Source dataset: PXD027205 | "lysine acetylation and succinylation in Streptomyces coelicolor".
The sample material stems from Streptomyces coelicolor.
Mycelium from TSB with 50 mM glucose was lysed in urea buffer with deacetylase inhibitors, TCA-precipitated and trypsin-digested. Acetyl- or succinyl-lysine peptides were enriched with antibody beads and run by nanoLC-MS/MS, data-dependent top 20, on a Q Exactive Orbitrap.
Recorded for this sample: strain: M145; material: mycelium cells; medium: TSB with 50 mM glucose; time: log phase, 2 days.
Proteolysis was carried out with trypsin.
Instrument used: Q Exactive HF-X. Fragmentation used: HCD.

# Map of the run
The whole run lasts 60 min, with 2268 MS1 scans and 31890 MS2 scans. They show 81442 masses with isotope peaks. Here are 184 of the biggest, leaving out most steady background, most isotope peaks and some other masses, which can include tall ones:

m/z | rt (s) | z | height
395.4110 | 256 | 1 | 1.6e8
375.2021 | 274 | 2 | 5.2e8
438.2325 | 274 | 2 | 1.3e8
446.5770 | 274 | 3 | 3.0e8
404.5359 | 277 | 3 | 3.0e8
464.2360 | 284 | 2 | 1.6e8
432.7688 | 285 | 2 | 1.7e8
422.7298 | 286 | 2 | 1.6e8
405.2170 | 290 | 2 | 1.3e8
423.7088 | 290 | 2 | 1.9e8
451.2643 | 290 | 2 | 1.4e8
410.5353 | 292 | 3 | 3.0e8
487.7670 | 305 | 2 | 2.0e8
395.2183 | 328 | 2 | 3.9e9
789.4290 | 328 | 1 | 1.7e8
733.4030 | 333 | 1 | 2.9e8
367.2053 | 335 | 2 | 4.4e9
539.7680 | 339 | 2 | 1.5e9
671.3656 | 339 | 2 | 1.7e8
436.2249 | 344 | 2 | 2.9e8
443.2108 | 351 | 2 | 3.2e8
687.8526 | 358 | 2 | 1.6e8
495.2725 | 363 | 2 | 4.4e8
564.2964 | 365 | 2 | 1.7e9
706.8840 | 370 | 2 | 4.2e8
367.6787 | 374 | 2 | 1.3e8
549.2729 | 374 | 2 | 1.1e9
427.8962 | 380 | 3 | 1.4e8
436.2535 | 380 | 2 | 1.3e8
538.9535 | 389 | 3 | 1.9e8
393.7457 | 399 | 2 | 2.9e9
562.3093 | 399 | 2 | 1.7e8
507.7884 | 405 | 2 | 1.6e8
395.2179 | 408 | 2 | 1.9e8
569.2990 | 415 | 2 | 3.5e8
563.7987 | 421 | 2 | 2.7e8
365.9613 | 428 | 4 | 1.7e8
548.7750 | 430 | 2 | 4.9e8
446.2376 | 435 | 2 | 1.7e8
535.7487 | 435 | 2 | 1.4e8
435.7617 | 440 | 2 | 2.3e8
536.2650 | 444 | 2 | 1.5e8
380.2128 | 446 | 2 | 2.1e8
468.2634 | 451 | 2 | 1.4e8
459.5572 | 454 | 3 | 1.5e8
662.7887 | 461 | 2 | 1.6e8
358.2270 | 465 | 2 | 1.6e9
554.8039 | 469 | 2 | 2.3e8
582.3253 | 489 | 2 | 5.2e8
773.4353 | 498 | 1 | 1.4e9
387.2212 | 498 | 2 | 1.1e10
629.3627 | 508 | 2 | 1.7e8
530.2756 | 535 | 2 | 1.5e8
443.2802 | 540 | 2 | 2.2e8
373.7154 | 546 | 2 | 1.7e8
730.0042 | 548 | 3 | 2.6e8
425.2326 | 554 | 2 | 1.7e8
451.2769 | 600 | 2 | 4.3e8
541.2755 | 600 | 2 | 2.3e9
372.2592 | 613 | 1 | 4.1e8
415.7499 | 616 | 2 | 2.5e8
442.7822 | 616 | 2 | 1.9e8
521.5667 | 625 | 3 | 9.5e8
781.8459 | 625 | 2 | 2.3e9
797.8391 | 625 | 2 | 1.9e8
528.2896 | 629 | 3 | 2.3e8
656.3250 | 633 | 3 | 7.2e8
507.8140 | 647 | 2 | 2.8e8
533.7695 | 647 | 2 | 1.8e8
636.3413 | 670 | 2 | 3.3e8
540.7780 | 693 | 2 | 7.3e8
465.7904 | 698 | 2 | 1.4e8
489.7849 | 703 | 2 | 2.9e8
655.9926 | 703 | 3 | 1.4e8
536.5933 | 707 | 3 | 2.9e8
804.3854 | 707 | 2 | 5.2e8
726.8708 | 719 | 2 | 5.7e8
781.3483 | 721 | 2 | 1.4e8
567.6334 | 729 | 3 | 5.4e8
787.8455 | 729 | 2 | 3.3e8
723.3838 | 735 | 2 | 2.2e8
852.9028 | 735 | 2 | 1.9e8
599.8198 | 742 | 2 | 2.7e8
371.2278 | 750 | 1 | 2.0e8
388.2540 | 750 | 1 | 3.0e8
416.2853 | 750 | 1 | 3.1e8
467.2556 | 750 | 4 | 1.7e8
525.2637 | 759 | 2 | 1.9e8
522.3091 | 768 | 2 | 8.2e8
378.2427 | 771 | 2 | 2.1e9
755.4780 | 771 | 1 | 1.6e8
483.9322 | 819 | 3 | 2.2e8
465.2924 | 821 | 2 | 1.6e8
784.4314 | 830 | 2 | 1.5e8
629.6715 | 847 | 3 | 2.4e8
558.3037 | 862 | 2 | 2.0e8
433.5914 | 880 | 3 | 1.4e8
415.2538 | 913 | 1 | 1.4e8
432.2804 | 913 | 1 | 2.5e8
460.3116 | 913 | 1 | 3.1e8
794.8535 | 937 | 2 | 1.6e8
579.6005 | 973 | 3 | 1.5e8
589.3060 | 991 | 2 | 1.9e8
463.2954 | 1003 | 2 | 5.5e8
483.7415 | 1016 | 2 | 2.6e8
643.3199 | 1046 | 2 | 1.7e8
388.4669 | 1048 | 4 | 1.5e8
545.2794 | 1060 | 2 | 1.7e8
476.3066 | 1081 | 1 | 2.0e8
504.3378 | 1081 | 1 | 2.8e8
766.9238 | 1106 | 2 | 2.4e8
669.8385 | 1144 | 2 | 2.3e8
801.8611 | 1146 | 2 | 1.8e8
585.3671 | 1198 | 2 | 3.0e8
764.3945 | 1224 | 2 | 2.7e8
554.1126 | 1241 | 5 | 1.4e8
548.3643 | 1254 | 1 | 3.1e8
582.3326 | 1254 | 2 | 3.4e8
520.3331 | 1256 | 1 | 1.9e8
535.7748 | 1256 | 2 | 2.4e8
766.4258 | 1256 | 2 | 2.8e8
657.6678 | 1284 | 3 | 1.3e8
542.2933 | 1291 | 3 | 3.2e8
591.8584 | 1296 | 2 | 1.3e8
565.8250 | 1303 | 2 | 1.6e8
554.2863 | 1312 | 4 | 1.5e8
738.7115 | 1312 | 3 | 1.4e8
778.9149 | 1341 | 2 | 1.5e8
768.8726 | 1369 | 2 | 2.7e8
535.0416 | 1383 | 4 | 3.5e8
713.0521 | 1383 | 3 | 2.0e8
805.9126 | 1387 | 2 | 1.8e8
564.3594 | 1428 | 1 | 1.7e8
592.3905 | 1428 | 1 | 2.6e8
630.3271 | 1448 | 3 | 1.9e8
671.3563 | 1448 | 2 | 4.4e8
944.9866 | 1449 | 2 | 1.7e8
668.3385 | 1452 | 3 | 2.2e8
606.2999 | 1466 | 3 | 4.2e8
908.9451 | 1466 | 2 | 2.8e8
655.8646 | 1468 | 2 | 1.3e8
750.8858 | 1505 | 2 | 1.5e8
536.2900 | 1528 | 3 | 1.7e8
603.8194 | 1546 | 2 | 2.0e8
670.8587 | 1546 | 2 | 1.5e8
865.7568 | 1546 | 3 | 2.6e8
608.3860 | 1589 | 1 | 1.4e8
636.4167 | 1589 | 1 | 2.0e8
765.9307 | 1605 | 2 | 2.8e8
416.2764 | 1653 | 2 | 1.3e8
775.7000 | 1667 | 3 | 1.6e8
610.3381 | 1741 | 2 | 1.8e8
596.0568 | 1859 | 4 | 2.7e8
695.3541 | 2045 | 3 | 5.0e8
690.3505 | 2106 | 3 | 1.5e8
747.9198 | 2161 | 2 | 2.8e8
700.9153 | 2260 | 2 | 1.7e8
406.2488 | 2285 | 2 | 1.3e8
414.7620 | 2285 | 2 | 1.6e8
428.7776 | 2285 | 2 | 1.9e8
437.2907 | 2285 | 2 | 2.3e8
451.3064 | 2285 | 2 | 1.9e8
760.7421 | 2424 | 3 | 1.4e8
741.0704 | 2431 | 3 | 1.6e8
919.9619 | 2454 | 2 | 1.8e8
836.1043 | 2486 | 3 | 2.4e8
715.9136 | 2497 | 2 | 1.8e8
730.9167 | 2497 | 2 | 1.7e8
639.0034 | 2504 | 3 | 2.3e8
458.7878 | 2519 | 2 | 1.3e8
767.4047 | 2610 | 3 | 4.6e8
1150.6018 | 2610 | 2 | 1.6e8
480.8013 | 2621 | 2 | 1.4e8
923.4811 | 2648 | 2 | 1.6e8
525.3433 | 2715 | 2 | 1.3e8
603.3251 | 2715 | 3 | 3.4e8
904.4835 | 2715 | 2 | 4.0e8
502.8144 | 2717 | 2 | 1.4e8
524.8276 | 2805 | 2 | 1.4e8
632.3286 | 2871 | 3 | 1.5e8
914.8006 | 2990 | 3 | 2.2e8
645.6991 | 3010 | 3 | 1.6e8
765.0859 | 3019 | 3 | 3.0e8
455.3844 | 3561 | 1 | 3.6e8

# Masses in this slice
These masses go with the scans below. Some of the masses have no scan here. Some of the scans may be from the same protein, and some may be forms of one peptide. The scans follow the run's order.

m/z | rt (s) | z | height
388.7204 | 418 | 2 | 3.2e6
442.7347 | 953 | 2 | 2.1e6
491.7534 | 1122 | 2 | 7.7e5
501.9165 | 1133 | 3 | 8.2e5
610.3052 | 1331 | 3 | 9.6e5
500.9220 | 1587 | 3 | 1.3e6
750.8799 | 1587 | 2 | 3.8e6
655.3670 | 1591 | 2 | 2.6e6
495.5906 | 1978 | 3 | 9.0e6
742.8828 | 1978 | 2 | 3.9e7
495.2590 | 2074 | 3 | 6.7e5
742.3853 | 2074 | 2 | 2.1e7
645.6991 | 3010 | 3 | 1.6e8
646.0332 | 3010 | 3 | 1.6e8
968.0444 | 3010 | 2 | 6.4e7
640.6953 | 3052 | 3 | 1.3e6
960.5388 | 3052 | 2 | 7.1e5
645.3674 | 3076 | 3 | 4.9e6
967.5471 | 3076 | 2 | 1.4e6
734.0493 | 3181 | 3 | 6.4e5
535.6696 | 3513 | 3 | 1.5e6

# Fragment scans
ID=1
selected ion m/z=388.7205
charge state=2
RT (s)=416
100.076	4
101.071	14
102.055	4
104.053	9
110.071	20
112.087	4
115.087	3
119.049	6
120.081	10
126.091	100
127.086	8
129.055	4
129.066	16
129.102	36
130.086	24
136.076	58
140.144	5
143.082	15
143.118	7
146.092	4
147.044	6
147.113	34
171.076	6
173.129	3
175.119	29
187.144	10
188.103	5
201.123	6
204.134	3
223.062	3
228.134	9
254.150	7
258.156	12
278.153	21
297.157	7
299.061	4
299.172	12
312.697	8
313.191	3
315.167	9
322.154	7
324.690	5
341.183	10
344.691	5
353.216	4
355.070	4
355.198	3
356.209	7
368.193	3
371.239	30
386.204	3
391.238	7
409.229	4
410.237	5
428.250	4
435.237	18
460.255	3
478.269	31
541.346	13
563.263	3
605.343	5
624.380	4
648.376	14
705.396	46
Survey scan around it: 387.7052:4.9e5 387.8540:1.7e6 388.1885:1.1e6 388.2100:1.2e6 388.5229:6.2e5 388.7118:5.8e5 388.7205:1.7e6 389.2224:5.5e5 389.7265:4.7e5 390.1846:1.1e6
Possible identities:
1) AGK[+42.0106]SLMK | near certain
Ions assigned: 126.09 is imm. K(ac)-NH3; 705.40 is y6+; 129.10 is y1-H2O+; 147.11 is y1+; 478.27 is y4+; 130.09 is y1-NH3+; 278.15 is y2+; 129.07 is b2+; 648.38 is y5+; 101.07 is a2+; 299.17 is b3+; 104.05 is imm. M; 315.17 is GK[+42.0106]S internal; 143.12 is imm. K(ac); 297.16 is GK[+42.0106]S-H2O internal; 391.24 is y3+; 344.69 is y6-NH3++; 324.69 is y5++; 428.25 is GK[+42.0106]SL internal; 460.26 is y4-H2O+; 368.19 is b4-H2O+; 386.20 is b4+

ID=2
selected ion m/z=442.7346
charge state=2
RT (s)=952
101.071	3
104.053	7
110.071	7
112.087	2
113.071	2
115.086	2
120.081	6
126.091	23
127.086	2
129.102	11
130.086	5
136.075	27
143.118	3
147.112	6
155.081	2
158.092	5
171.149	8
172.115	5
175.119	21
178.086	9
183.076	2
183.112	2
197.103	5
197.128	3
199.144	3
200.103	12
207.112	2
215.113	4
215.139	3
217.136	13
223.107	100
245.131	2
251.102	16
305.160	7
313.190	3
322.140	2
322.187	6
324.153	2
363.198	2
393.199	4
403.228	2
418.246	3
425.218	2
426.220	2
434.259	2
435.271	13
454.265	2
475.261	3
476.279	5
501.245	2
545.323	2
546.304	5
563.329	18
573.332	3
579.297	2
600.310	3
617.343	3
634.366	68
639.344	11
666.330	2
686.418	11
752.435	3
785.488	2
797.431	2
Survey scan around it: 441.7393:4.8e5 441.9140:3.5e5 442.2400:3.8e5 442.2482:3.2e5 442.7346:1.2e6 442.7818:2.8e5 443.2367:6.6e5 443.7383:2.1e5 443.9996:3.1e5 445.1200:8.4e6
Possible identities:
1) SYAQIFR | near certain
Ions assigned: 223.11 is a2+; 634.37 is y5+; 136.08 is imm. Y; 175.12 is y1+; 563.33 is y4+; 251.10 is b2+; 435.27 is y3+; 200.10 is AQ internal; 305.16 is y2-NH3+; 322.19 is y2+; 120.08 is imm. F; 546.30 is y4-NH3+; 158.09 is y1-NH3+; 617.34 is y5-NH3+; 101.07 is imm. Q; 418.25 is y3-NH3+; 112.09 is imm. R-NH3; 322.14 is b3+; 797.43 is y6+

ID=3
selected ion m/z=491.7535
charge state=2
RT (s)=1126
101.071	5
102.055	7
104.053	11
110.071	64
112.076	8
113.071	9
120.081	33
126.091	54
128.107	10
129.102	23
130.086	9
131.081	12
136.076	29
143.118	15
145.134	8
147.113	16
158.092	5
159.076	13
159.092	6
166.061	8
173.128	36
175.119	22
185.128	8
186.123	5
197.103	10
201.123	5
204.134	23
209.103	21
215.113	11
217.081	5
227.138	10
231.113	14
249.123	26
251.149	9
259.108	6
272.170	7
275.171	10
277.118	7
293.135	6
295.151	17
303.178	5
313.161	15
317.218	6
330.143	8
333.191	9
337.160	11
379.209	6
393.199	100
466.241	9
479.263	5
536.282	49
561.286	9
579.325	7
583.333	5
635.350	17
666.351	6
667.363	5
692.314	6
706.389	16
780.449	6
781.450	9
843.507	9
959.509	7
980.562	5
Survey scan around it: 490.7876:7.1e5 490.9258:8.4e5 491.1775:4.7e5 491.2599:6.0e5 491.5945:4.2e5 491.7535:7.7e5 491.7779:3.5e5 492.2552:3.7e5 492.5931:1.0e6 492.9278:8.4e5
Possible identities:
1) EFAVGGFAGK | near certain
Ions assigned: 536.28 is y6+; 120.08 is imm. F; 249.12 is a2+; 204.13 is y2+; 129.10 is y1-H2O+; 635.35 is y7+; 147.11 is y1+; 706.39 is y8+; 275.17 is y3+; 130.09 is y1-NH3+; 330.14 is b3-H2O+; 277.12 is b2+; 102.06 is a1+; 259.11 is b2-H2O+; 479.26 is y5+; 186.12 is y2-H2O+

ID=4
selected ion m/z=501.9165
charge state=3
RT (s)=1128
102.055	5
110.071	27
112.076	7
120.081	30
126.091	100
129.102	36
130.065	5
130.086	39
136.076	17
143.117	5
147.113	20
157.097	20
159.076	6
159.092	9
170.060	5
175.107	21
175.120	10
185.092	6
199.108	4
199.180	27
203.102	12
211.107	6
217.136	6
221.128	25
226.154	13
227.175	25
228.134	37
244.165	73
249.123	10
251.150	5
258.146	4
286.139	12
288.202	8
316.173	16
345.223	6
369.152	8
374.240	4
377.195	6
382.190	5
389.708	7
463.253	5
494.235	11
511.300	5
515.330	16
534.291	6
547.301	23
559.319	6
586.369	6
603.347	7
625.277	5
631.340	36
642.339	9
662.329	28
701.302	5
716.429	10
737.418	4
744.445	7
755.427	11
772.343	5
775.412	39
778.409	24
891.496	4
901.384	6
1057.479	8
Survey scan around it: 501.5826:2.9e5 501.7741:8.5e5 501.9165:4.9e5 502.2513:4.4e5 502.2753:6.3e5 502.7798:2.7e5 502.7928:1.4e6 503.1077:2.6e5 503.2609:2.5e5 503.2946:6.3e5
Possible identities:
1) TTGVEFMHIQDPK via the M+1 peak | toss-up
Ions assigned: 244.17 is y2+; 130.09 is y1-NH3+; 129.10 is y1-H2O+; 120.08 is imm. F; 110.07 is imm. H; 175.11 is a2+; 147.11 is y1+; 226.15 is y2-H2O+; 286.14 is GVE internal; 203.10 is b2+; 494.24 is HIQD internal; 185.09 is b2-H2O+; 382.19 is MHI internal; 102.06 is imm. E; 258.15 is TGV internal

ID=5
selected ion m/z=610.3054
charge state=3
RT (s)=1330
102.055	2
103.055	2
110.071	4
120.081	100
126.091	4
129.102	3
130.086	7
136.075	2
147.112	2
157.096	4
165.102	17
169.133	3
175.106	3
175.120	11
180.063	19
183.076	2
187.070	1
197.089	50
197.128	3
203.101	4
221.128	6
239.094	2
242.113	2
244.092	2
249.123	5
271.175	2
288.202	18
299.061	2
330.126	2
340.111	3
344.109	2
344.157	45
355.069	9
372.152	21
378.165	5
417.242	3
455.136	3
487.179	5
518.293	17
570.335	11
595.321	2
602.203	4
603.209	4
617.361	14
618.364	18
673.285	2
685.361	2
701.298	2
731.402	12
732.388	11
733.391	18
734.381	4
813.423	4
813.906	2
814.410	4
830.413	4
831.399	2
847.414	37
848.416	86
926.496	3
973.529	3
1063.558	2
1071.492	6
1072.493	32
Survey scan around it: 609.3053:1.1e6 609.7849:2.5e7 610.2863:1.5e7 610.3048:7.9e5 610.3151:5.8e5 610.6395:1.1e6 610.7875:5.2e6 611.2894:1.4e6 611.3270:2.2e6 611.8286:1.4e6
Possible identities:
1) TTGVEFMHIQDPK[+42.0106]QR | near certain
Ions assigned: 120.08 is imm. F; 175.12 is y1+; 570.34 is y4+; 110.07 is imm. H; 813.42 is y6+; 814.41 is y13++ isotope; 203.10 is b2+; 126.09 is imm. K(ac)-NH3; 175.11 is a2+; 926.50 is y7+; 813.91 is y13++; 102.06 is imm. E; 242.11 is b3-H2O+; 1063.56 is y8+; 685.36 is y5+

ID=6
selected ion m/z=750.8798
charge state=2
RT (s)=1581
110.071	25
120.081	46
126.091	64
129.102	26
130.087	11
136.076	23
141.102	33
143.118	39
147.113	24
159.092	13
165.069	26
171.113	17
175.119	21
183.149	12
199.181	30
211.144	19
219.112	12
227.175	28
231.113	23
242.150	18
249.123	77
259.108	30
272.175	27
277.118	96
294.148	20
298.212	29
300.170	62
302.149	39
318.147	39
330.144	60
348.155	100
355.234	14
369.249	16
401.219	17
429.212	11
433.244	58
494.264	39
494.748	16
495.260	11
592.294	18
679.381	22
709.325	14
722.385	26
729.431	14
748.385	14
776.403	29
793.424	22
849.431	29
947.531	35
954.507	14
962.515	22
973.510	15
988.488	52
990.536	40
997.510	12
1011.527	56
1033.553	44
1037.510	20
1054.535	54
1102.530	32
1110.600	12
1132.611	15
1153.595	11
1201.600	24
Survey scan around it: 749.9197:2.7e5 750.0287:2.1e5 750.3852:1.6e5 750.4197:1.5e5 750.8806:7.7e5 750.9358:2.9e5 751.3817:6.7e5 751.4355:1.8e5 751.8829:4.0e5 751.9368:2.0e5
Compared with scan 3, this peptide measures about 518.25 Da heavier. Recurring here: that scan's b2+ and y1+. Shifted by that mass: that scan's y2+ to 722.39 (y6+ here), y3+ to 793.42 (y7+ here), y5+ to 997.51 (y9+ here), y6+ to 1054.54 (y10+ here), y7+ to 1153.60 (y11+ here).
Possible identities:
1) EFAVGGFAGK[+43.0058]SLM[+15.9949]K | very likely
Ions assigned: 348.16 is b3+; 277.12 is b2+; 249.12 is a2+; 330.14 is b3-H2O+; 1054.54 is y10+; 120.08 is imm. F; 990.54 is y10-CH4SO+; 494.26 is y4+; 259.11 is b2-H2O+; 776.40 is y7-NH3+; 722.39 is y6+; 129.10 is y1-H2O+; 147.11 is y1+; 793.42 is y7+; 1037.51 is y10-NH3+; 294.15 is y2+; 997.51 is y9+; 429.21 is b4-H2O+; 130.09 is y1-NH3+; 1153.60 is y11+

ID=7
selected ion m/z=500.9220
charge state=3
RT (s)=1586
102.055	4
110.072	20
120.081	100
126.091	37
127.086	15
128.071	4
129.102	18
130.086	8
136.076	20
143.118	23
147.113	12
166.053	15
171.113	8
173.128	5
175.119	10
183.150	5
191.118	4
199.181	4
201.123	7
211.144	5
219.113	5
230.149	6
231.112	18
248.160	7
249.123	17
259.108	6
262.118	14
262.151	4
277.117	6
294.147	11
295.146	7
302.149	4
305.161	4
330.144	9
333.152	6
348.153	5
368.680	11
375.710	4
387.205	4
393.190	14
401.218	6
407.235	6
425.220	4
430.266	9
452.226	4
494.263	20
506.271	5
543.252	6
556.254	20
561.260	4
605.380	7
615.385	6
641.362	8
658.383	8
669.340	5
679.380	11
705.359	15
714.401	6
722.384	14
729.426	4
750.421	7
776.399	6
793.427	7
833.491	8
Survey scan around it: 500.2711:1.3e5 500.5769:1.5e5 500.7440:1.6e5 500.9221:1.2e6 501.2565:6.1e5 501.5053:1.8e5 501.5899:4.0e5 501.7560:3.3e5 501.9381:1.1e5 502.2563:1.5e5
Same neutral mass as scan 6, at another charge and at about the same time. The peaks in common include scan 6's b2+, b3+, y1+, y2+, y4+, y6+ and y7+.
Possible identities:
1) EFAVGGFAGK[+43.0058]SLM[+15.9949]K | very likely
Ions assigned: 120.08 is imm. F; 494.26 is y4+; 129.10 is y1-H2O+; 249.12 is a2+; 705.36 is y6-NH3+; 262.12 is GGF internal; 722.38 is y6+; 147.11 is y1+; 294.15 is y2+; 430.27 is y4-CH4SO+; 330.14 is b3-H2O+; 130.09 is y1-NH3+; 658.38 is y6-CH4SO+; 793.43 is y7+; 259.11 is b2-H2O+; 776.40 is y7-NH3+; 407.24 is y3+; 277.12 is b2+; 230.15 is y2-CH4SO+; 543.25 is b6-H2O+; 348.15 is b3+; 561.26 is b6+; 729.43 is y7-CH4SO+; 102.06 is a1+

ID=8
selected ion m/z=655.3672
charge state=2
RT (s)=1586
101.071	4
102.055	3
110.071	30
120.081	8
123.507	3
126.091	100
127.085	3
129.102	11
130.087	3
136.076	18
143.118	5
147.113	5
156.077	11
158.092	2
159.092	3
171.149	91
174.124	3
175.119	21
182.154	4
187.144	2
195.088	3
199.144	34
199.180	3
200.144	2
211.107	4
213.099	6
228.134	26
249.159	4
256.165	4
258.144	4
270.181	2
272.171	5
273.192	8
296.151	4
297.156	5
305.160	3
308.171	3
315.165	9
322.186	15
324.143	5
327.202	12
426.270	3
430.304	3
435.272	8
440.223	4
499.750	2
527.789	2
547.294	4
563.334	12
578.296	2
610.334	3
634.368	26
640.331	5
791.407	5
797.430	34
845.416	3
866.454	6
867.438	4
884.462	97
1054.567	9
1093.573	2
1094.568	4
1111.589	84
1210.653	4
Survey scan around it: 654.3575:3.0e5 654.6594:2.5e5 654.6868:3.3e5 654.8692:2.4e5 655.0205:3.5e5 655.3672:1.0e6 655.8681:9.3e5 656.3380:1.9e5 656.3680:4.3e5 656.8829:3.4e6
Compared with scan 2, this peptide measures about 425.27 Da heavier. Shared peaks include scan 2's y1+, y2+, y3+, y4+, y5+ and y6+.
Possible identities:
1) VVGK[+42.0106]SYAQIFR | near certain
Ions assigned: 126.09 is imm. K(ac)-NH3; 884.46 is y7+; 171.15 is a2+; 1111.59 is y9+; 199.14 is b2+; 797.43 is y6+; 634.37 is y5+; 228.13 is GK[+42.0106] internal; 175.12 is y1+; 136.08 is imm. Y; 322.19 is y2+; 327.20 is VGK[+42.0106] internal; 563.33 is y4+; 1054.57 is y8+; 315.17 is GK[+42.0106]S internal; 120.08 is imm. F; 435.27 is y3+; 866.45 is y7-H2O+; 297.16 is GK[+42.0106]S-H2O internal; 143.12 is imm. K(ac); 101.07 is imm. Q; 256.17 is b3+; 1210.65 is y10+; 258.14 is K[+42.0106]S internal; 547.29 is y9-H2O++; 1094.57 is y9-NH3+; 867.44 is y7-NH3+; 426.27 is b4+; 305.16 is y2-NH3+; 158.09 is y1-NH3+; 1093.57 is y9-H2O+; 527.79 is y8++

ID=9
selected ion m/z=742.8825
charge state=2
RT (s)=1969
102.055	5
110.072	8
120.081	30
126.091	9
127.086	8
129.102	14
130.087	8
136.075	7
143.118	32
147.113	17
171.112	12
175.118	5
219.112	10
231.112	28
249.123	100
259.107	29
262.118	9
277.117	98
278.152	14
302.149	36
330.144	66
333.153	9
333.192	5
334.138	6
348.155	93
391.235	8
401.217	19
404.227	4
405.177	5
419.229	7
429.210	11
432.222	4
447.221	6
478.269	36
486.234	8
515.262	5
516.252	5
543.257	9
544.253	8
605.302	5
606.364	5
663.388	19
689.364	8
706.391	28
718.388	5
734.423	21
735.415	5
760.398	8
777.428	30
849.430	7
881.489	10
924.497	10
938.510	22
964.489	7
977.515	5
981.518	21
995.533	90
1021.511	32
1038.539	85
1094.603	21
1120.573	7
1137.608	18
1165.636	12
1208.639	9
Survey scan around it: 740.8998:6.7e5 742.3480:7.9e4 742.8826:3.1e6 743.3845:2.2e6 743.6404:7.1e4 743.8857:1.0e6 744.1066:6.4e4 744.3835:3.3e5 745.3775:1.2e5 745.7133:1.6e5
Against scan 7, the neutral mass is about 15.99 Da lighter. The peaks in common include that scan's b2+, b3+ and y1+. Shifted by that mass: that scan's y2+ to 278.15, y3+ to 391.24, y4+ to 478.27, y6+ to 706.39, y7+ to 777.43.
Possible identities:
1) EFAVGGFAGK[+43.0058]SLMK | very likely
Ions assigned: 249.12 is a2+; 277.12 is b2+; 348.16 is b3+; 1038.54 is y10+; 330.14 is b3-H2O+; 478.27 is y4+; 1021.51 is y10-NH3+; 143.12 is AV-CO internal; 120.08 is imm. F; 777.43 is y7+; 259.11 is b2-H2O+; 706.39 is y6+; 981.52 is y9+; 1137.61 is y11+; 147.11 is y1+; 278.15 is y2+; 129.10 is y1-H2O+; 171.11 is AV internal; 429.21 is b4-H2O+; 219.11 is FA internal; 924.50 is y8+; 1208.64 is y12+; 333.15 is GGFA internal; 543.26 is b6-H2O+; 262.12 is GGF internal; 689.36 is y6-NH3+; 760.40 is y7-NH3+; 130.09 is y1-NH3+; 391.24 is y3+; 486.23 is b5-H2O+; 419.23 is a4+; 1120.57 is y11-NH3+; 964.49 is y9-NH3+; 447.22 is b4+; 102.06 is a1+

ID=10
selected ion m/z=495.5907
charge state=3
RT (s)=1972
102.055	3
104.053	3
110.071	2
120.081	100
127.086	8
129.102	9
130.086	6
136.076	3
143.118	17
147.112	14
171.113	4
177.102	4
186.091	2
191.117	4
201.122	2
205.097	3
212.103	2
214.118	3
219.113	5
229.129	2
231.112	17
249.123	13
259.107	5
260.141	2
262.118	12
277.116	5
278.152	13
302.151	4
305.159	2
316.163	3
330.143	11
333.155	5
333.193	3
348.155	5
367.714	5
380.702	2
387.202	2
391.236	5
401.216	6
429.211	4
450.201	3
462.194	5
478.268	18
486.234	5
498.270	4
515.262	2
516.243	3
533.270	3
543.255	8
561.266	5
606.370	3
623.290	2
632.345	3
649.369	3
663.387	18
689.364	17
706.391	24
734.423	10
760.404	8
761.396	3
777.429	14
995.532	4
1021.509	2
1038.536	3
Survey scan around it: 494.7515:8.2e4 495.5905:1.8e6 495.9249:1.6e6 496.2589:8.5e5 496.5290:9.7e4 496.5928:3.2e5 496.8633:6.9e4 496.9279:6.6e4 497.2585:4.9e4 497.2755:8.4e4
Possible identities: no confident match

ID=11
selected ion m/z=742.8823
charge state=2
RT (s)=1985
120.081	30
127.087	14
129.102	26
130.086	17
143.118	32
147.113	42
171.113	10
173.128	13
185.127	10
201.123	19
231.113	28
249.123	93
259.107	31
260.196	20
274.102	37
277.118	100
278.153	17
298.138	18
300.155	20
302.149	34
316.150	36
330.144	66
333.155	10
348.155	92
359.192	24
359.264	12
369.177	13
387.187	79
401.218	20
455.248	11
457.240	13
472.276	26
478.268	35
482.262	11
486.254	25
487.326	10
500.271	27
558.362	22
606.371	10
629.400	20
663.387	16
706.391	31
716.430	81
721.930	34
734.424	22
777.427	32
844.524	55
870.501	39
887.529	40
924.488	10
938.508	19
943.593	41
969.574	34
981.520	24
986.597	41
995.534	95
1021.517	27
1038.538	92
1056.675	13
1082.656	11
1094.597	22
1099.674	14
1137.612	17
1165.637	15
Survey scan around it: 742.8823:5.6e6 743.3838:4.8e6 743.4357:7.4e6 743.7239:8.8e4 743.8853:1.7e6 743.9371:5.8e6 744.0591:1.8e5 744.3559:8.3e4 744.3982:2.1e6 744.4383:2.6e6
Same precursor as scan 9 and at about the same time. Recurring here: that scan's y2+, y4+, y6+, y7+, y8+, y9+, y10+ and y11+.
Possible identities:
1) EFAVGGFAGK[+43.0058]SLMK | very likely
Ions assigned: 277.12 is b2+; 249.12 is a2+; 348.16 is b3+; 1038.54 is y10+; 330.14 is b3-H2O+; 147.11 is y1+; 478.27 is y4+; 777.43 is y7+; 259.11 is b2-H2O+; 706.39 is y6+; 120.08 is imm. F; 1021.52 is y10-NH3+; 129.10 is y1-H2O+; 981.52 is y9+; 130.09 is y1-NH3+; 1137.61 is y11+; 278.15 is y2+; 482.26 is y9-H2O++; 924.49 is y8+; 333.16 is GGFA internal

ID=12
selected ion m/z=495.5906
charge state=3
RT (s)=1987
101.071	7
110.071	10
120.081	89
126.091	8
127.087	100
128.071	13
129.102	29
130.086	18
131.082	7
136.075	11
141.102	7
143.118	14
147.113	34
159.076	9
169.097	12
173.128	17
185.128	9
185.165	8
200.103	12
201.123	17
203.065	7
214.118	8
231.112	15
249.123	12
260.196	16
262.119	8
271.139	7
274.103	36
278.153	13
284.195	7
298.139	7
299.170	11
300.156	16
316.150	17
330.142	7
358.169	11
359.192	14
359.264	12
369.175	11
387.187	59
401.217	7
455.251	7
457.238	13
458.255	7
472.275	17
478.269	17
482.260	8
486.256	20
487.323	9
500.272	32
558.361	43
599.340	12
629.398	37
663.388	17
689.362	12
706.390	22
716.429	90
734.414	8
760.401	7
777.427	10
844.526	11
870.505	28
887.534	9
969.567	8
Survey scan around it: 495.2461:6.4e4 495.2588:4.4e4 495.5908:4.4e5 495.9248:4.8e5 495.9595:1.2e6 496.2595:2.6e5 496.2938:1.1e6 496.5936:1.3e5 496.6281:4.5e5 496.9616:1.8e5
Possible identities:
1) EFAVGGFAGK[+43.0058]SLMK | toss-up
Ions assigned: 120.08 is imm. F; 147.11 is y1+; 129.10 is y1-H2O+; 706.39 is y6+; 130.09 is y1-NH3+; 478.27 is y4+; 278.15 is y2+; 689.36 is y6-NH3+; 249.12 is a2+; 777.43 is y7+; 262.12 is GGF internal; 214.12 is VGG internal; 482.26 is y9-H2O++; 330.14 is b3-H2O+; 760.40 is y7-NH3+

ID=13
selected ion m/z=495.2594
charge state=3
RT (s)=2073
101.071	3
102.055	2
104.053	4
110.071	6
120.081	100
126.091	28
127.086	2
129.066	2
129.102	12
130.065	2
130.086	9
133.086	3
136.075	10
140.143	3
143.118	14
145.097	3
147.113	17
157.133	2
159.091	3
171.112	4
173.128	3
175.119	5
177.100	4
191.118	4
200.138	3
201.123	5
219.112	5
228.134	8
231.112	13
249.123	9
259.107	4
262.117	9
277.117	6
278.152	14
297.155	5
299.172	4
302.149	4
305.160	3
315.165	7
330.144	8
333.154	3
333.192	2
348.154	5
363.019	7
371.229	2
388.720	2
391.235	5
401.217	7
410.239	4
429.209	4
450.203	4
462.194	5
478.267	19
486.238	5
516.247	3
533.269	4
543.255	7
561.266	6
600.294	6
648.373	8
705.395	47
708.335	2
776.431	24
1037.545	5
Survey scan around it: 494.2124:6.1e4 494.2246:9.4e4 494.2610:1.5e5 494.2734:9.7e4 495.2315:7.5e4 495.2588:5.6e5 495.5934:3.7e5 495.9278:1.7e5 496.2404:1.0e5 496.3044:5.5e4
Compared with scan 1, this peptide measures about 707.33 Da heavier. The peaks in common include that scan's y1+, y2+, y3+, y4+, y5+ and y6+.
Possible identities:
1) EFAVGGFAGK[+42.0106]SLMK | near certain
Ions assigned: 120.08 is imm. F; 705.40 is y6+; 126.09 is imm. K(ac)-NH3; 776.43 is y7+; 478.27 is y4+; 147.11 is y1+; 143.12 is imm. K(ac); 278.15 is y2+; 129.10 is y1-H2O+; 130.09 is y1-NH3+; 249.12 is a2+; 262.12 is GGF internal; 228.13 is GK[+42.0106] internal; 330.14 is b3-H2O+; 648.37 is y5+; 315.17 is GK[+42.0106]S internal; 543.26 is b6-H2O+; 561.27 is b6+; 277.12 is b2+; 297.16 is GK[+42.0106]S-H2O internal; 486.24 is b5-H2O+; 348.15 is b3+; 201.12 is SL internal; 391.24 is y3+; 1037.55 is y10+; 219.11 is FA internal; 259.11 is b2-H2O+; 171.11 is AV internal; 191.12 is FA-CO internal; 429.21 is b4-H2O+; 104.05 is imm. M; 299.17 is AGK[+42.0106] internal; 533.27 is a6+; 200.14 is GK[+42.0106]-CO internal; 333.15 is GGFA internal; 173.13 is SL-CO internal; 101.07 is AG-CO internal; 708.34 is b7+; 102.06 is a1+; 388.72 is y7++; 129.07 is AG internal; 371.23 is K[+42.0106]SL internal

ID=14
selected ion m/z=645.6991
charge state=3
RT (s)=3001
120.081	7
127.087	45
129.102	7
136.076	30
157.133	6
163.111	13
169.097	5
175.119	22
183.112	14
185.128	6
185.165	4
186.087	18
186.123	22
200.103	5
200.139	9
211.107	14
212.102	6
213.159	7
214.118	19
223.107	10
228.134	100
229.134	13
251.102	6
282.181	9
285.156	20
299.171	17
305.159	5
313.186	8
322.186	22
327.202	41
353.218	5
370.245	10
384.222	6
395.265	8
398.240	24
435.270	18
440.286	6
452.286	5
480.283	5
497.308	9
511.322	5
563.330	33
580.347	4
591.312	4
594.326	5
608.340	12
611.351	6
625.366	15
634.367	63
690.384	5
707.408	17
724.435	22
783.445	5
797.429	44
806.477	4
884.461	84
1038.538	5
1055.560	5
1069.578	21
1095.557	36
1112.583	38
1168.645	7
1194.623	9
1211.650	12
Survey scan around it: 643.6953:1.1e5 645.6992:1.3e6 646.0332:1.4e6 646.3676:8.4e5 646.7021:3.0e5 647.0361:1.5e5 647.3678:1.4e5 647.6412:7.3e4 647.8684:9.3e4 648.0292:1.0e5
Against scan 2, the neutral mass is about 1050.62 Da heavier. The peaks in common include scan 2's y1+, y2+, y3+, y4+, y5+ and y6+.
Possible identities:
1) LNVLANVVGK[+43.0058]SYAQIFR | very likely
Ions assigned: 228.13 is b2+; 884.46 is y7+; 634.37 is y5+; 797.43 is y6+; 327.20 is b3+; 1112.58 is y9+; 1095.56 is y9-NH3+; 563.33 is y4+; 136.08 is imm. Y; 398.24 is NVLA internal; 724.44 is b7+; 322.19 is y2+; 175.12 is y1+; 186.12 is NV-CO internal; 285.16 is ANV internal; 214.12 is NV internal; 435.27 is y3+; 186.09 is AN internal; 299.17 is LAN internal; 707.41 is b7-NH3+; 625.37 is b6+; 211.11 is b2-NH3+; 608.34 is b6-NH3+; 1211.65 is y10+; 223.11 is SY-CO internal; 1194.62 is y10-NH3+; 200.14 is a2+; 313.19 is NVV internal; 213.16 is VL internal; 120.08 is imm. F; 384.22 is ANVV internal; 251.10 is SY internal; 157.13 is LA-CO internal; 185.13 is LA internal; 440.29 is b4+; 511.32 is b5+; 1055.56 is y8+; 1038.54 is y8-NH3+; 200.10 is AQ internal; 305.16 is y2-NH3+; 806.48 is b8-NH3+; 185.17 is VL-CO internal

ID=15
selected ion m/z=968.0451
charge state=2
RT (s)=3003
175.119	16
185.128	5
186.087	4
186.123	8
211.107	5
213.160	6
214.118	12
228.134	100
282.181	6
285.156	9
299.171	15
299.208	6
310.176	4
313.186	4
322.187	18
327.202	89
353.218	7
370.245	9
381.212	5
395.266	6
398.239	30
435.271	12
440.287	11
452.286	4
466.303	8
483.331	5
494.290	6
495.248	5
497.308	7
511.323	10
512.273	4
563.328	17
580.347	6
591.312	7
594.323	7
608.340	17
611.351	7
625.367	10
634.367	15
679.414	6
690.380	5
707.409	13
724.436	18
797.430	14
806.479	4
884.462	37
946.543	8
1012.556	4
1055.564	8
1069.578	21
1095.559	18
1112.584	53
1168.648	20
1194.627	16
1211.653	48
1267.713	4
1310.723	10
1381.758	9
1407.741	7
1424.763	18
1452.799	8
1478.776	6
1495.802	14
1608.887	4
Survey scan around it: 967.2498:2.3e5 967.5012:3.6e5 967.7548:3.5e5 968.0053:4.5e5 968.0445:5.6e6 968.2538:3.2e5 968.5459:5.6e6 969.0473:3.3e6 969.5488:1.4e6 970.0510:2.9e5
The same neutral mass as scan 14, at another charge and at about the same time. Recurring here: that scan's y3+, y4+, y5+, y6+, y7+, y8+, y9+ and y10+.
Possible identities:
1) LNVLANVVGK[+43.0058]SYAQIFR | very likely
Ions assigned: 228.13 is b2+; 327.20 is b3+; 1112.58 is y9+; 1211.65 is y10+; 884.46 is y7+; 398.24 is NVLA internal; 1095.56 is y9-NH3+; 322.19 is y2+; 1424.76 is y12+; 724.44 is b7+; 563.33 is y4+; 608.34 is b6-NH3+; 1194.63 is y10-NH3+; 175.12 is y1+; 299.17 is LAN internal; 634.37 is y5+; 1495.80 is y13+; 797.43 is y6+; 707.41 is b7-NH3+; 214.12 is NV internal; 435.27 is y3+; 440.29 is b4+; 511.32 is b5+; 625.37 is b6+; 1310.72 is y11+; 285.16 is ANV internal; 1055.56 is y8+; 186.12 is NV-CO internal; 1407.74 is y12-NH3+; 1478.78 is y13-NH3+; 299.21 is a3+; 213.16 is VL internal; 211.11 is b2-NH3+; 185.13 is LA internal; 483.33 is a5+; 1608.89 is y14+; 186.09 is AN internal; 806.48 is b8-NH3+; 310.18 is b3-NH3+; 313.19 is NVV internal

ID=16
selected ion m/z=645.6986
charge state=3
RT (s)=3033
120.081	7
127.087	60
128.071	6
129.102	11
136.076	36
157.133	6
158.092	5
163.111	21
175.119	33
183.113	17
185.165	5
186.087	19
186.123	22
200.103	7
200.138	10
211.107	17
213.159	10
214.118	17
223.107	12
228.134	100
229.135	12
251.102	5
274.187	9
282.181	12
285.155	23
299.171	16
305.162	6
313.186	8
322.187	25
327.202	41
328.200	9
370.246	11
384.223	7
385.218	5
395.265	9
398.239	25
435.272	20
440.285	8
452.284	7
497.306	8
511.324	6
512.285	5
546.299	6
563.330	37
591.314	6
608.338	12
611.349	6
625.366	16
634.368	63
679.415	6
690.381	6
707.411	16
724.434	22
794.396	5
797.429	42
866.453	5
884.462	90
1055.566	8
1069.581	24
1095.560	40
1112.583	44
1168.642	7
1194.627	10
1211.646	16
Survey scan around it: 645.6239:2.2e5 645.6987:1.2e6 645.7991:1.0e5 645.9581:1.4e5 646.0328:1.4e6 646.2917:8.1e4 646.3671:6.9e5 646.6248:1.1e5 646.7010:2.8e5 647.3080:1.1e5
The same precursor as scan 14. Recurring here: scan 14's y3+, y4+, y5+, y6+, y7+, y8+, y9+ and y10+.
Possible identities:
1) LNVLANVVGK[+43.0058]SYAQIFR | very likely
Ions assigned: 228.13 is b2+; 884.46 is y7+; 634.37 is y5+; 1112.58 is y9+; 797.43 is y6+; 327.20 is b3+; 1095.56 is y9-NH3+; 563.33 is y4+; 136.08 is imm. Y; 175.12 is y1+; 398.24 is NVLA internal; 322.19 is y2+; 285.16 is ANV internal; 186.12 is NV-CO internal; 724.43 is b7+; 435.27 is y3+; 186.09 is AN internal; 211.11 is b2-NH3+; 214.12 is NV internal; 707.41 is b7-NH3+; 625.37 is b6+; 299.17 is LAN internal; 1211.65 is y10+; 608.34 is b6-NH3+; 229.14 is b2+ isotope; 223.11 is SY-CO internal; 1194.63 is y10-NH3+; 213.16 is VL internal; 200.14 is a2+; 328.20 is VGK[+43.0058] internal; 313.19 is NVV internal; 1055.57 is y8+; 440.29 is b4+; 120.08 is imm. F; 200.10 is AQ internal; 384.22 is ANVV internal; 511.32 is b5+; 546.30 is y4-NH3+; 305.16 is y2-NH3+; 251.10 is SY internal; 866.45 is y7-H2O+; 185.17 is VL-CO internal; 158.09 is y1-NH3+

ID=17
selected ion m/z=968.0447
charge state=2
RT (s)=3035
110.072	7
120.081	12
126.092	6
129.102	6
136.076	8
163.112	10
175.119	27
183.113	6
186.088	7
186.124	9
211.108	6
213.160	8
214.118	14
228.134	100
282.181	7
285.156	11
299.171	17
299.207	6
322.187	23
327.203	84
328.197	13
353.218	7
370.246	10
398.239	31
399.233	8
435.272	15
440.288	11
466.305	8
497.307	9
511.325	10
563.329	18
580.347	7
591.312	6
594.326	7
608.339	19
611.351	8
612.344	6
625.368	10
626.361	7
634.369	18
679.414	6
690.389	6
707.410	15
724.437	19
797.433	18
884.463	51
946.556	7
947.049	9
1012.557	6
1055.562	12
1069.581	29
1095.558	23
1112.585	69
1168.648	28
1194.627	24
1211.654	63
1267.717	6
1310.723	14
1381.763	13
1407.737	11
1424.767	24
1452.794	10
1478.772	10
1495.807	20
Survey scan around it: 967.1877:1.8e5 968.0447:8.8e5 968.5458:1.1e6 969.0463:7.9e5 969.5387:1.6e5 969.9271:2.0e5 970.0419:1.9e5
The same neutral mass as scan 14, in a different charge state. The peaks in common include that scan's y3+, y4+, y5+, y6+, y7+, y8+, y9+ and y10+.
Possible identities:
1) LNVLANVVGK[+43.0058]SYAQIFR | very likely
Ions assigned: 228.13 is b2+; 327.20 is b3+; 1112.59 is y9+; 1211.65 is y10+; 884.46 is y7+; 398.24 is NVLA internal; 175.12 is y1+; 1194.63 is y10-NH3+; 1424.77 is y12+; 1095.56 is y9-NH3+; 322.19 is y2+; 1495.81 is y13+; 724.44 is b7+; 608.34 is b6-NH3+; 563.33 is y4+; 634.37 is y5+; 797.43 is y6+; 299.17 is LAN internal; 707.41 is b7-NH3+; 435.27 is y3+; 214.12 is NV internal; 1310.72 is y11+; 328.20 is VGK[+43.0058] internal; 1055.56 is y8+; 120.08 is imm. F; 1407.74 is y12-NH3+; 285.16 is ANV internal; 440.29 is b4+; 511.33 is b5+; 1478.77 is y13-NH3+; 625.37 is b6+; 186.12 is NV-CO internal; 213.16 is VL internal; 136.08 is imm. Y; 186.09 is AN internal; 211.11 is b2-NH3+; 299.21 is a3+

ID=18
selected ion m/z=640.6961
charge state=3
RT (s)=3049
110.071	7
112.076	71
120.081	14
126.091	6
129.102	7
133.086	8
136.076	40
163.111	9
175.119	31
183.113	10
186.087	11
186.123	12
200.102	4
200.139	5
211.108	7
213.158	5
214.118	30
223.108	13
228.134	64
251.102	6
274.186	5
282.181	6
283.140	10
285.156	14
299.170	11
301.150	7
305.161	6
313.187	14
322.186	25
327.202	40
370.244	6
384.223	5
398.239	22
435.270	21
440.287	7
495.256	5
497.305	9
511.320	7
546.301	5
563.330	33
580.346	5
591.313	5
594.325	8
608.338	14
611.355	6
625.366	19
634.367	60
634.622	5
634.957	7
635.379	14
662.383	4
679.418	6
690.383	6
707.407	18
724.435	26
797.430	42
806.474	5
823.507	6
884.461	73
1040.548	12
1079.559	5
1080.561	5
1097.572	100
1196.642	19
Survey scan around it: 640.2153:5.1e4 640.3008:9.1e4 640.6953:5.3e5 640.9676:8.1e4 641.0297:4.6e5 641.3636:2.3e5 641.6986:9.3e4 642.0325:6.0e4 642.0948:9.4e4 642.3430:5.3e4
Against scan 16, this peptide measures about 15.01 Da lighter. Recurring here: scan 16's b7+, y1+, y2+, y3+, y4+, y5+, y6+ and y7+. Moved by the same mass: scan 16's y8+ to 1040.55, y9+ to 1097.57, y10+ to 1196.64.
Possible identities:
1) LNVLANVVGK[+27.9949]SYAQIFR | very likely
Ions assigned: 1097.57 is y9+; 884.46 is y7+; 228.13 is b2+; 634.37 is y5+; 797.43 is y6+; 136.08 is imm. Y; 327.20 is b3+; 563.33 is y4+; 175.12 is y1+; 214.12 is NV internal; 724.44 is b7+; 322.19 is y2+; 398.24 is NVLA internal; 435.27 is y3+; 625.37 is b6+; 1196.64 is y10+; 707.41 is b7-NH3+; 313.19 is NVV internal; 120.08 is imm. F; 608.34 is b6-NH3+; 285.16 is ANV internal; 223.11 is SY-CO internal; 1040.55 is y8+; 186.12 is NV-CO internal; 186.09 is AN internal; 299.17 is LAN internal; 283.14 is GK[+27.9949]S-H2O internal; 301.15 is GK[+27.9949]S internal; 511.32 is b5+; 211.11 is b2-NH3+; 440.29 is b4+; 823.51 is b8+; 251.10 is SY internal; 305.16 is y2-NH3+; 1080.56 is y9-H2O+ isotope; 384.22 is ANVV internal; 806.47 is b8-NH3+; 1079.56 is y9-H2O+; 213.16 is VL internal; 546.30 is y4-NH3+; 200.14 is a2+; 200.10 is AQ internal

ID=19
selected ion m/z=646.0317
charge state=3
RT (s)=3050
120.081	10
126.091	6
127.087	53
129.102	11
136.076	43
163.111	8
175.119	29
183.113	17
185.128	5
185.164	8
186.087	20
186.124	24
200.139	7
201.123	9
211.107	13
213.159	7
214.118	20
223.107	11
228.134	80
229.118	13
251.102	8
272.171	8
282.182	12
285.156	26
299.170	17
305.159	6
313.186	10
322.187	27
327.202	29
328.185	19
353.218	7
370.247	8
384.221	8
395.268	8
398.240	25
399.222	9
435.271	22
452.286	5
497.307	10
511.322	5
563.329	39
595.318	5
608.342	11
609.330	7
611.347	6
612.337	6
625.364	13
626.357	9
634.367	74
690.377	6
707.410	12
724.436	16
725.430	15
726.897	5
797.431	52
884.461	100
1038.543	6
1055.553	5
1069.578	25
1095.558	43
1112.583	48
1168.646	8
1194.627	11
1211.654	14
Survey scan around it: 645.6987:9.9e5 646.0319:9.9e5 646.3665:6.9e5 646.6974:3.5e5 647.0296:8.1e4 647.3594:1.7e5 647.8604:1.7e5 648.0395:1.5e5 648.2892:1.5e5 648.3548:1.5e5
Possible identities:
1) LNVLANVVGK[+42.0106]SYAQIFR via the M+2 peak | likely
2) LNVLAN[+0.9840]VVGK[+42.0106]SYAQIFR via the M+1 peak | long shot
The 1 Da shift has two readings: isotope or deamidation.
Ions assigned under the best match: 884.46 is y7+; 228.13 is b2+; 634.37 is y5+; 797.43 is y6+; 136.08 is imm. Y; 563.33 is y4+; 327.20 is b3+; 175.12 is y1+; 322.19 is y2+; 285.16 is ANV internal; 398.24 is NVLA internal; 186.12 is NV-CO internal; 435.27 is y3+; 186.09 is AN internal; 214.12 is NV internal; 299.17 is LAN internal; 724.44 is b7+; 211.11 is b2-NH3+; 625.36 is b6+; 707.41 is b7-NH3+; 223.11 is SY-CO internal; 608.34 is b6-NH3+; 120.08 is imm. F; 313.19 is NVV internal; 399.22 is y6++; 185.16 is VL-CO internal; 384.22 is ANVV internal; 251.10 is SY internal; 213.16 is VL internal; 200.14 is a2+; 305.16 is y2-NH3+; 126.09 is imm. K(ac)-NH3; 185.13 is LA internal; 511.32 is b5+

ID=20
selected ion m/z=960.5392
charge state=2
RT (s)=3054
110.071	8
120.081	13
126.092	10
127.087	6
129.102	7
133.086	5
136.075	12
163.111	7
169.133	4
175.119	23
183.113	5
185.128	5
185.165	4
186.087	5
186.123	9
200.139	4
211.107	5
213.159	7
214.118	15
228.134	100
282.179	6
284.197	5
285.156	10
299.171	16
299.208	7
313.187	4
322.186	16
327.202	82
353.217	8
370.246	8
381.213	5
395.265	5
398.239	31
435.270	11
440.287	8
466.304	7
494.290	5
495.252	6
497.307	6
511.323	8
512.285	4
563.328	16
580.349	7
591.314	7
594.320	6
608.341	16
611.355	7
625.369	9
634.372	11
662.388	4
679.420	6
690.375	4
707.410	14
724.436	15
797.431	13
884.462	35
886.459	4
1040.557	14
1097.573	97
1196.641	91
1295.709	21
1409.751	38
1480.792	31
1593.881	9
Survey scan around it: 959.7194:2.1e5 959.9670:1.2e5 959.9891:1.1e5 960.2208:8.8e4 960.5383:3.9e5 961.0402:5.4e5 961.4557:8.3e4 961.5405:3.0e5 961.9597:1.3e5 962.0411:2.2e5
Same neutral mass as scan 18, at another charge and at about the same time. The peaks in common include that scan's y3+, y4+, y5+, y6+, y7+, y8+, y9+ and y10+.
Possible identities:
1) LNVLANVVGK[+27.9949]SYAQIFR | very likely
Ions assigned: 228.13 is b2+; 1097.57 is y9+; 1196.64 is y10+; 327.20 is b3+; 1409.75 is y12+; 884.46 is y7+; 398.24 is NVLA internal; 1480.79 is y13+; 175.12 is y1+; 1295.71 is y11+; 563.33 is y4+; 608.34 is b6-NH3+; 299.17 is LAN internal; 322.19 is y2+; 214.12 is NV internal; 724.44 is b7+; 1040.56 is y8+; 707.41 is b7-NH3+; 797.43 is y6+; 120.08 is imm. F; 136.08 is imm. Y; 634.37 is y5+; 435.27 is y3+; 285.16 is ANV internal; 1593.88 is y14+; 186.12 is NV-CO internal; 625.37 is b6+; 440.29 is b4+; 511.32 is b5+; 213.16 is VL internal; 299.21 is a3+; 186.09 is AN internal; 211.11 is b2-NH3+; 185.13 is LA internal; 284.20 is VLA internal; 313.19 is NVV internal; 200.14 is a2+; 185.17 is VL-CO internal

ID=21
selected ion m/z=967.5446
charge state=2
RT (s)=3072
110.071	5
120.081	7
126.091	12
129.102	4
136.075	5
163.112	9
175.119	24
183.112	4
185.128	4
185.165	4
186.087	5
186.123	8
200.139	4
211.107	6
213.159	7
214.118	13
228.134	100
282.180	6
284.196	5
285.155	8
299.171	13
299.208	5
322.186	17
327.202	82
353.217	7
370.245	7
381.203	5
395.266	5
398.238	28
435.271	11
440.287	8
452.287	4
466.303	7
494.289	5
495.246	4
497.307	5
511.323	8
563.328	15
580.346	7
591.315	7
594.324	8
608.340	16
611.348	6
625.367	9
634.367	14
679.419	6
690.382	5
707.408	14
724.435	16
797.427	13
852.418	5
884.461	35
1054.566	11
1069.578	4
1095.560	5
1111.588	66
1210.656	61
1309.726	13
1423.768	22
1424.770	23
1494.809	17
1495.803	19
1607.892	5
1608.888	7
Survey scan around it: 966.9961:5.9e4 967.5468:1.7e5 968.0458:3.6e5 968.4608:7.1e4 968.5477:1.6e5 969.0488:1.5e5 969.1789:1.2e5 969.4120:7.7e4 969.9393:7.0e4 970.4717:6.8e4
Compared with scan 8, this peptide measures about 624.35 Da heavier. The peaks in common include that scan's y3+, y4+, y5+, y6+, y7+, y8+, y9+ and y10+.
Possible identities:
1) LNVLANVVGK[+42.0106]SYAQIFR | near certain
Ions assigned: 228.13 is b2+; 327.20 is b3+; 1111.59 is y9+; 1210.66 is y10+; 884.46 is y7+; 398.24 is NVLA internal; 175.12 is y1+; 1424.77 is y12+ isotope; 1423.77 is y12+; 1495.80 is y13+ isotope; 1494.81 is y13+; 322.19 is y2+; 724.44 is b7+; 608.34 is b6-NH3+; 563.33 is y4+; 707.41 is b7-NH3+; 634.37 is y5+; 1309.73 is y11+; 299.17 is LAN internal; 797.43 is y6+; 214.12 is NV internal; 126.09 is imm. K(ac)-NH3; 1054.57 is y8+; 435.27 is y3+; 625.37 is b6+; 511.32 is b5+; 440.29 is b4+; 285.16 is ANV internal; 186.12 is NV-CO internal; 213.16 is VL internal; 120.08 is imm. F; 1608.89 is y14+ isotope; 211.11 is b2-NH3+; 136.08 is imm. Y; 186.09 is AN internal; 1607.89 is y14+; 299.21 is a3+; 284.20 is VLA internal; 185.13 is LA internal; 200.14 is a2+; 185.17 is VL-CO internal

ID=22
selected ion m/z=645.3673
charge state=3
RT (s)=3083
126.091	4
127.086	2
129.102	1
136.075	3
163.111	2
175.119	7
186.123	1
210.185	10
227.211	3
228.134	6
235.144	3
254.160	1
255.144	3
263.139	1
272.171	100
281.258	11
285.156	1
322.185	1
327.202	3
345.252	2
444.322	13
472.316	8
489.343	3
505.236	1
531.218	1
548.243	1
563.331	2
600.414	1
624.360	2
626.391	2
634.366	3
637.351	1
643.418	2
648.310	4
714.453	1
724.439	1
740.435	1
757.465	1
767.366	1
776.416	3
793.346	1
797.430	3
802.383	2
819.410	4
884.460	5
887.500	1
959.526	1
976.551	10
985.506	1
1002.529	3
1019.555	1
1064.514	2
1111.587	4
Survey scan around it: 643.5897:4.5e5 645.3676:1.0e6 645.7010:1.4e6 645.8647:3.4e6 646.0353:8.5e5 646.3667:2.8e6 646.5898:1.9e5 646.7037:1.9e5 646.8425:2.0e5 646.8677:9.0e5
Same neutral mass as scan 21, at another charge and at about the same time. Shared peaks include that scan's b7+, y1+, y2+, y4+, y5+, y6+, y7+ and y9+.
Possible identities:
1) LNVLANVVGK[+42.0106]SYAQIFR | very likely
Ions assigned: 175.12 is y1+; 228.13 is b2+; 884.46 is y7+; 1111.59 is y9+; 126.09 is imm. K(ac)-NH3; 634.37 is y5+; 797.43 is y6+; 136.08 is imm. Y; 327.20 is b3+; 563.33 is y4+; 322.19 is y2+; 724.44 is b7+

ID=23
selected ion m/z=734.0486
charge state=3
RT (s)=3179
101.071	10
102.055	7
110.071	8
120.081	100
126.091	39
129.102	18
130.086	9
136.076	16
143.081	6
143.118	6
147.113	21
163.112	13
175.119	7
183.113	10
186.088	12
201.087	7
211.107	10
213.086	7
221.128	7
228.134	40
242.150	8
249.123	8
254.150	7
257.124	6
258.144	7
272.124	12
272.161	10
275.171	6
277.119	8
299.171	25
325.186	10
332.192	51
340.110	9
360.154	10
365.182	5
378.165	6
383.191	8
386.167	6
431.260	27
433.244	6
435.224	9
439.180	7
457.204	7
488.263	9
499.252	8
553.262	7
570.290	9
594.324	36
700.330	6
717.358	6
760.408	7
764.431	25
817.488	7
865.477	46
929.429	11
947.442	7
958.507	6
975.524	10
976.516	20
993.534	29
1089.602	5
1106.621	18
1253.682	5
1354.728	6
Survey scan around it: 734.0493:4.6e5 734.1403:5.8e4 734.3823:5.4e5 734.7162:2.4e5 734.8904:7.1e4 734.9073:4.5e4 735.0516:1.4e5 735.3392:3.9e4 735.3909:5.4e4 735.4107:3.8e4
Possible identities:
1) LNAAEAFETFLQTK[+42.0106]YVGQK | near certain
Ions assigned: 120.08 is imm. F; 332.19 is y3+; 865.48 is y7+; 228.13 is b2+; 126.09 is imm. K(ac)-NH3; 594.32 is y5+; 993.53 is y8+; 431.26 is y4+; 764.43 is y6+; 299.17 is b3+; 147.11 is y1+; 976.52 is y8-NH3+; 1106.62 is y9+; 129.10 is y1-H2O+; 136.08 is imm. Y; 186.09 is NA internal; 272.12 is AAE internal; 929.43 is b9-H2O+; 211.11 is b2-NH3+; 272.16 is TK[+42.0106] internal; 101.07 is imm. Q; 360.15 is FET-H2O internal; 975.52 is y8-H2O+; 488.26 is y8-H2O++; 130.09 is y1-NH3+; 435.22 is TK[+42.0106]Y internal; 570.29 is b6+; 242.15 is LQ internal; 277.12 is FE internal; 499.25 is b5+; 249.12 is TF internal; 102.06 is imm. E; 221.13 is TF-CO internal; 947.44 is b9+; 201.09 is AE internal; 553.26 is b6-NH3+; 254.15 is TK[+42.0106]-H2O internal; 258.14 is y2-NH3+; 386.17 is NAAE internal; 275.17 is y2+; 1354.73 is y11+; 433.24 is y7++; 143.12 is imm. K(ac); 717.36 is b7+; 143.08 is AA internal; 378.17 is FET internal; 257.12 is NAA internal; 700.33 is b7-NH3+; 1089.60 is y9-NH3+; 1253.68 is y10+

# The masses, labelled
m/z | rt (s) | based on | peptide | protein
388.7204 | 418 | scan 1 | AGK[+42.0106]SLMK | Multifunctional 2-oxoglutarate metabolism enzyme (Q9FBR4)
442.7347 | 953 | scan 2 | SYAQIFR | Multifunctional 2-oxoglutarate metabolism enzyme (Q9FBR4)
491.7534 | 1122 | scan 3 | EFAVGGFAGK | Multifunctional 2-oxoglutarate metabolism enzyme (Q9FBR4)
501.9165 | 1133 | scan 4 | TTGVEFMHIQDPK via the M+1 peak (uncertain) | Multifunctional 2-oxoglutarate metabolism enzyme (Q9FBR4), if the peptide is right
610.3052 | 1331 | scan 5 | TTGVEFMHIQDPK[+42.0106]QR | Multifunctional 2-oxoglutarate metabolism enzyme (Q9FBR4)
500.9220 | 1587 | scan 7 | EFAVGGFAGK[+43.0058]SLM[+15.9949]K | Multifunctional 2-oxoglutarate metabolism enzyme (Q9FBR4)
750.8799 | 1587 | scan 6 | EFAVGGFAGK[+43.0058]SLM[+15.9949]K | Multifunctional 2-oxoglutarate metabolism enzyme (Q9FBR4)
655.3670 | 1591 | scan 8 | VVGK[+42.0106]SYAQIFR | Multifunctional 2-oxoglutarate metabolism enzyme (Q9FBR4)
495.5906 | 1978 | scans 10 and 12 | EFAVGGFAGK[+43.0058]SLMK (only a guess) | Multifunctional 2-oxoglutarate metabolism enzyme (Q9FBR4), if the peptide is right
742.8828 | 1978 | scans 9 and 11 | EFAVGGFAGK[+43.0058]SLMK | Multifunctional 2-oxoglutarate metabolism enzyme (Q9FBR4)
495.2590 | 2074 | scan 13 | EFAVGGFAGK[+42.0106]SLMK | Multifunctional 2-oxoglutarate metabolism enzyme (Q9FBR4)
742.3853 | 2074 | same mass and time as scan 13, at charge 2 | EFAVGGFAGK[+42.0106]SLMK | Multifunctional 2-oxoglutarate metabolism enzyme (Q9FBR4)
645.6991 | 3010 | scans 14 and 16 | LNVLANVVGK[+43.0058]SYAQIFR | Multifunctional 2-oxoglutarate metabolism enzyme (Q9FBR4)
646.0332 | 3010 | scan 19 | LNVLANVVGK[+42.0106]SYAQIFR via the M+2 peak (uncertain) | Multifunctional 2-oxoglutarate metabolism enzyme (Q9FBR4)
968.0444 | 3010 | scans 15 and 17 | LNVLANVVGK[+43.0058]SYAQIFR | Multifunctional 2-oxoglutarate metabolism enzyme (Q9FBR4)
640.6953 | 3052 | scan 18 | LNVLANVVGK[+27.9949]SYAQIFR | Multifunctional 2-oxoglutarate metabolism enzyme (Q9FBR4)
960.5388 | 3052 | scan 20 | LNVLANVVGK[+27.9949]SYAQIFR | Multifunctional 2-oxoglutarate metabolism enzyme (Q9FBR4)
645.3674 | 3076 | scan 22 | LNVLANVVGK[+42.0106]SYAQIFR | Multifunctional 2-oxoglutarate metabolism enzyme (Q9FBR4)
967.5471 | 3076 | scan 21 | LNVLANVVGK[+42.0106]SYAQIFR | Multifunctional 2-oxoglutarate metabolism enzyme (Q9FBR4)
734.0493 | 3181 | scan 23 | LNAAEAFETFLQTK[+42.0106]YVGQK | Multifunctional 2-oxoglutarate metabolism enzyme (Q9FBR4)
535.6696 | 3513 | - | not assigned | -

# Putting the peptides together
- Scans 1, 2, 3, 5, 6, 7, 8, 9, 11, 13, 14, 15, 16, 17, 18, 19, 20, 21, 22 and 23: 8 peptides of Multifunctional 2-oxoglutarate metabolism enzyme (SCO5281, Q9FBR4). These scans cover residues 472-485, 500-514, 540-558 and 597-613 of its 1272 residues. Scans 4 and 12 may belong here too.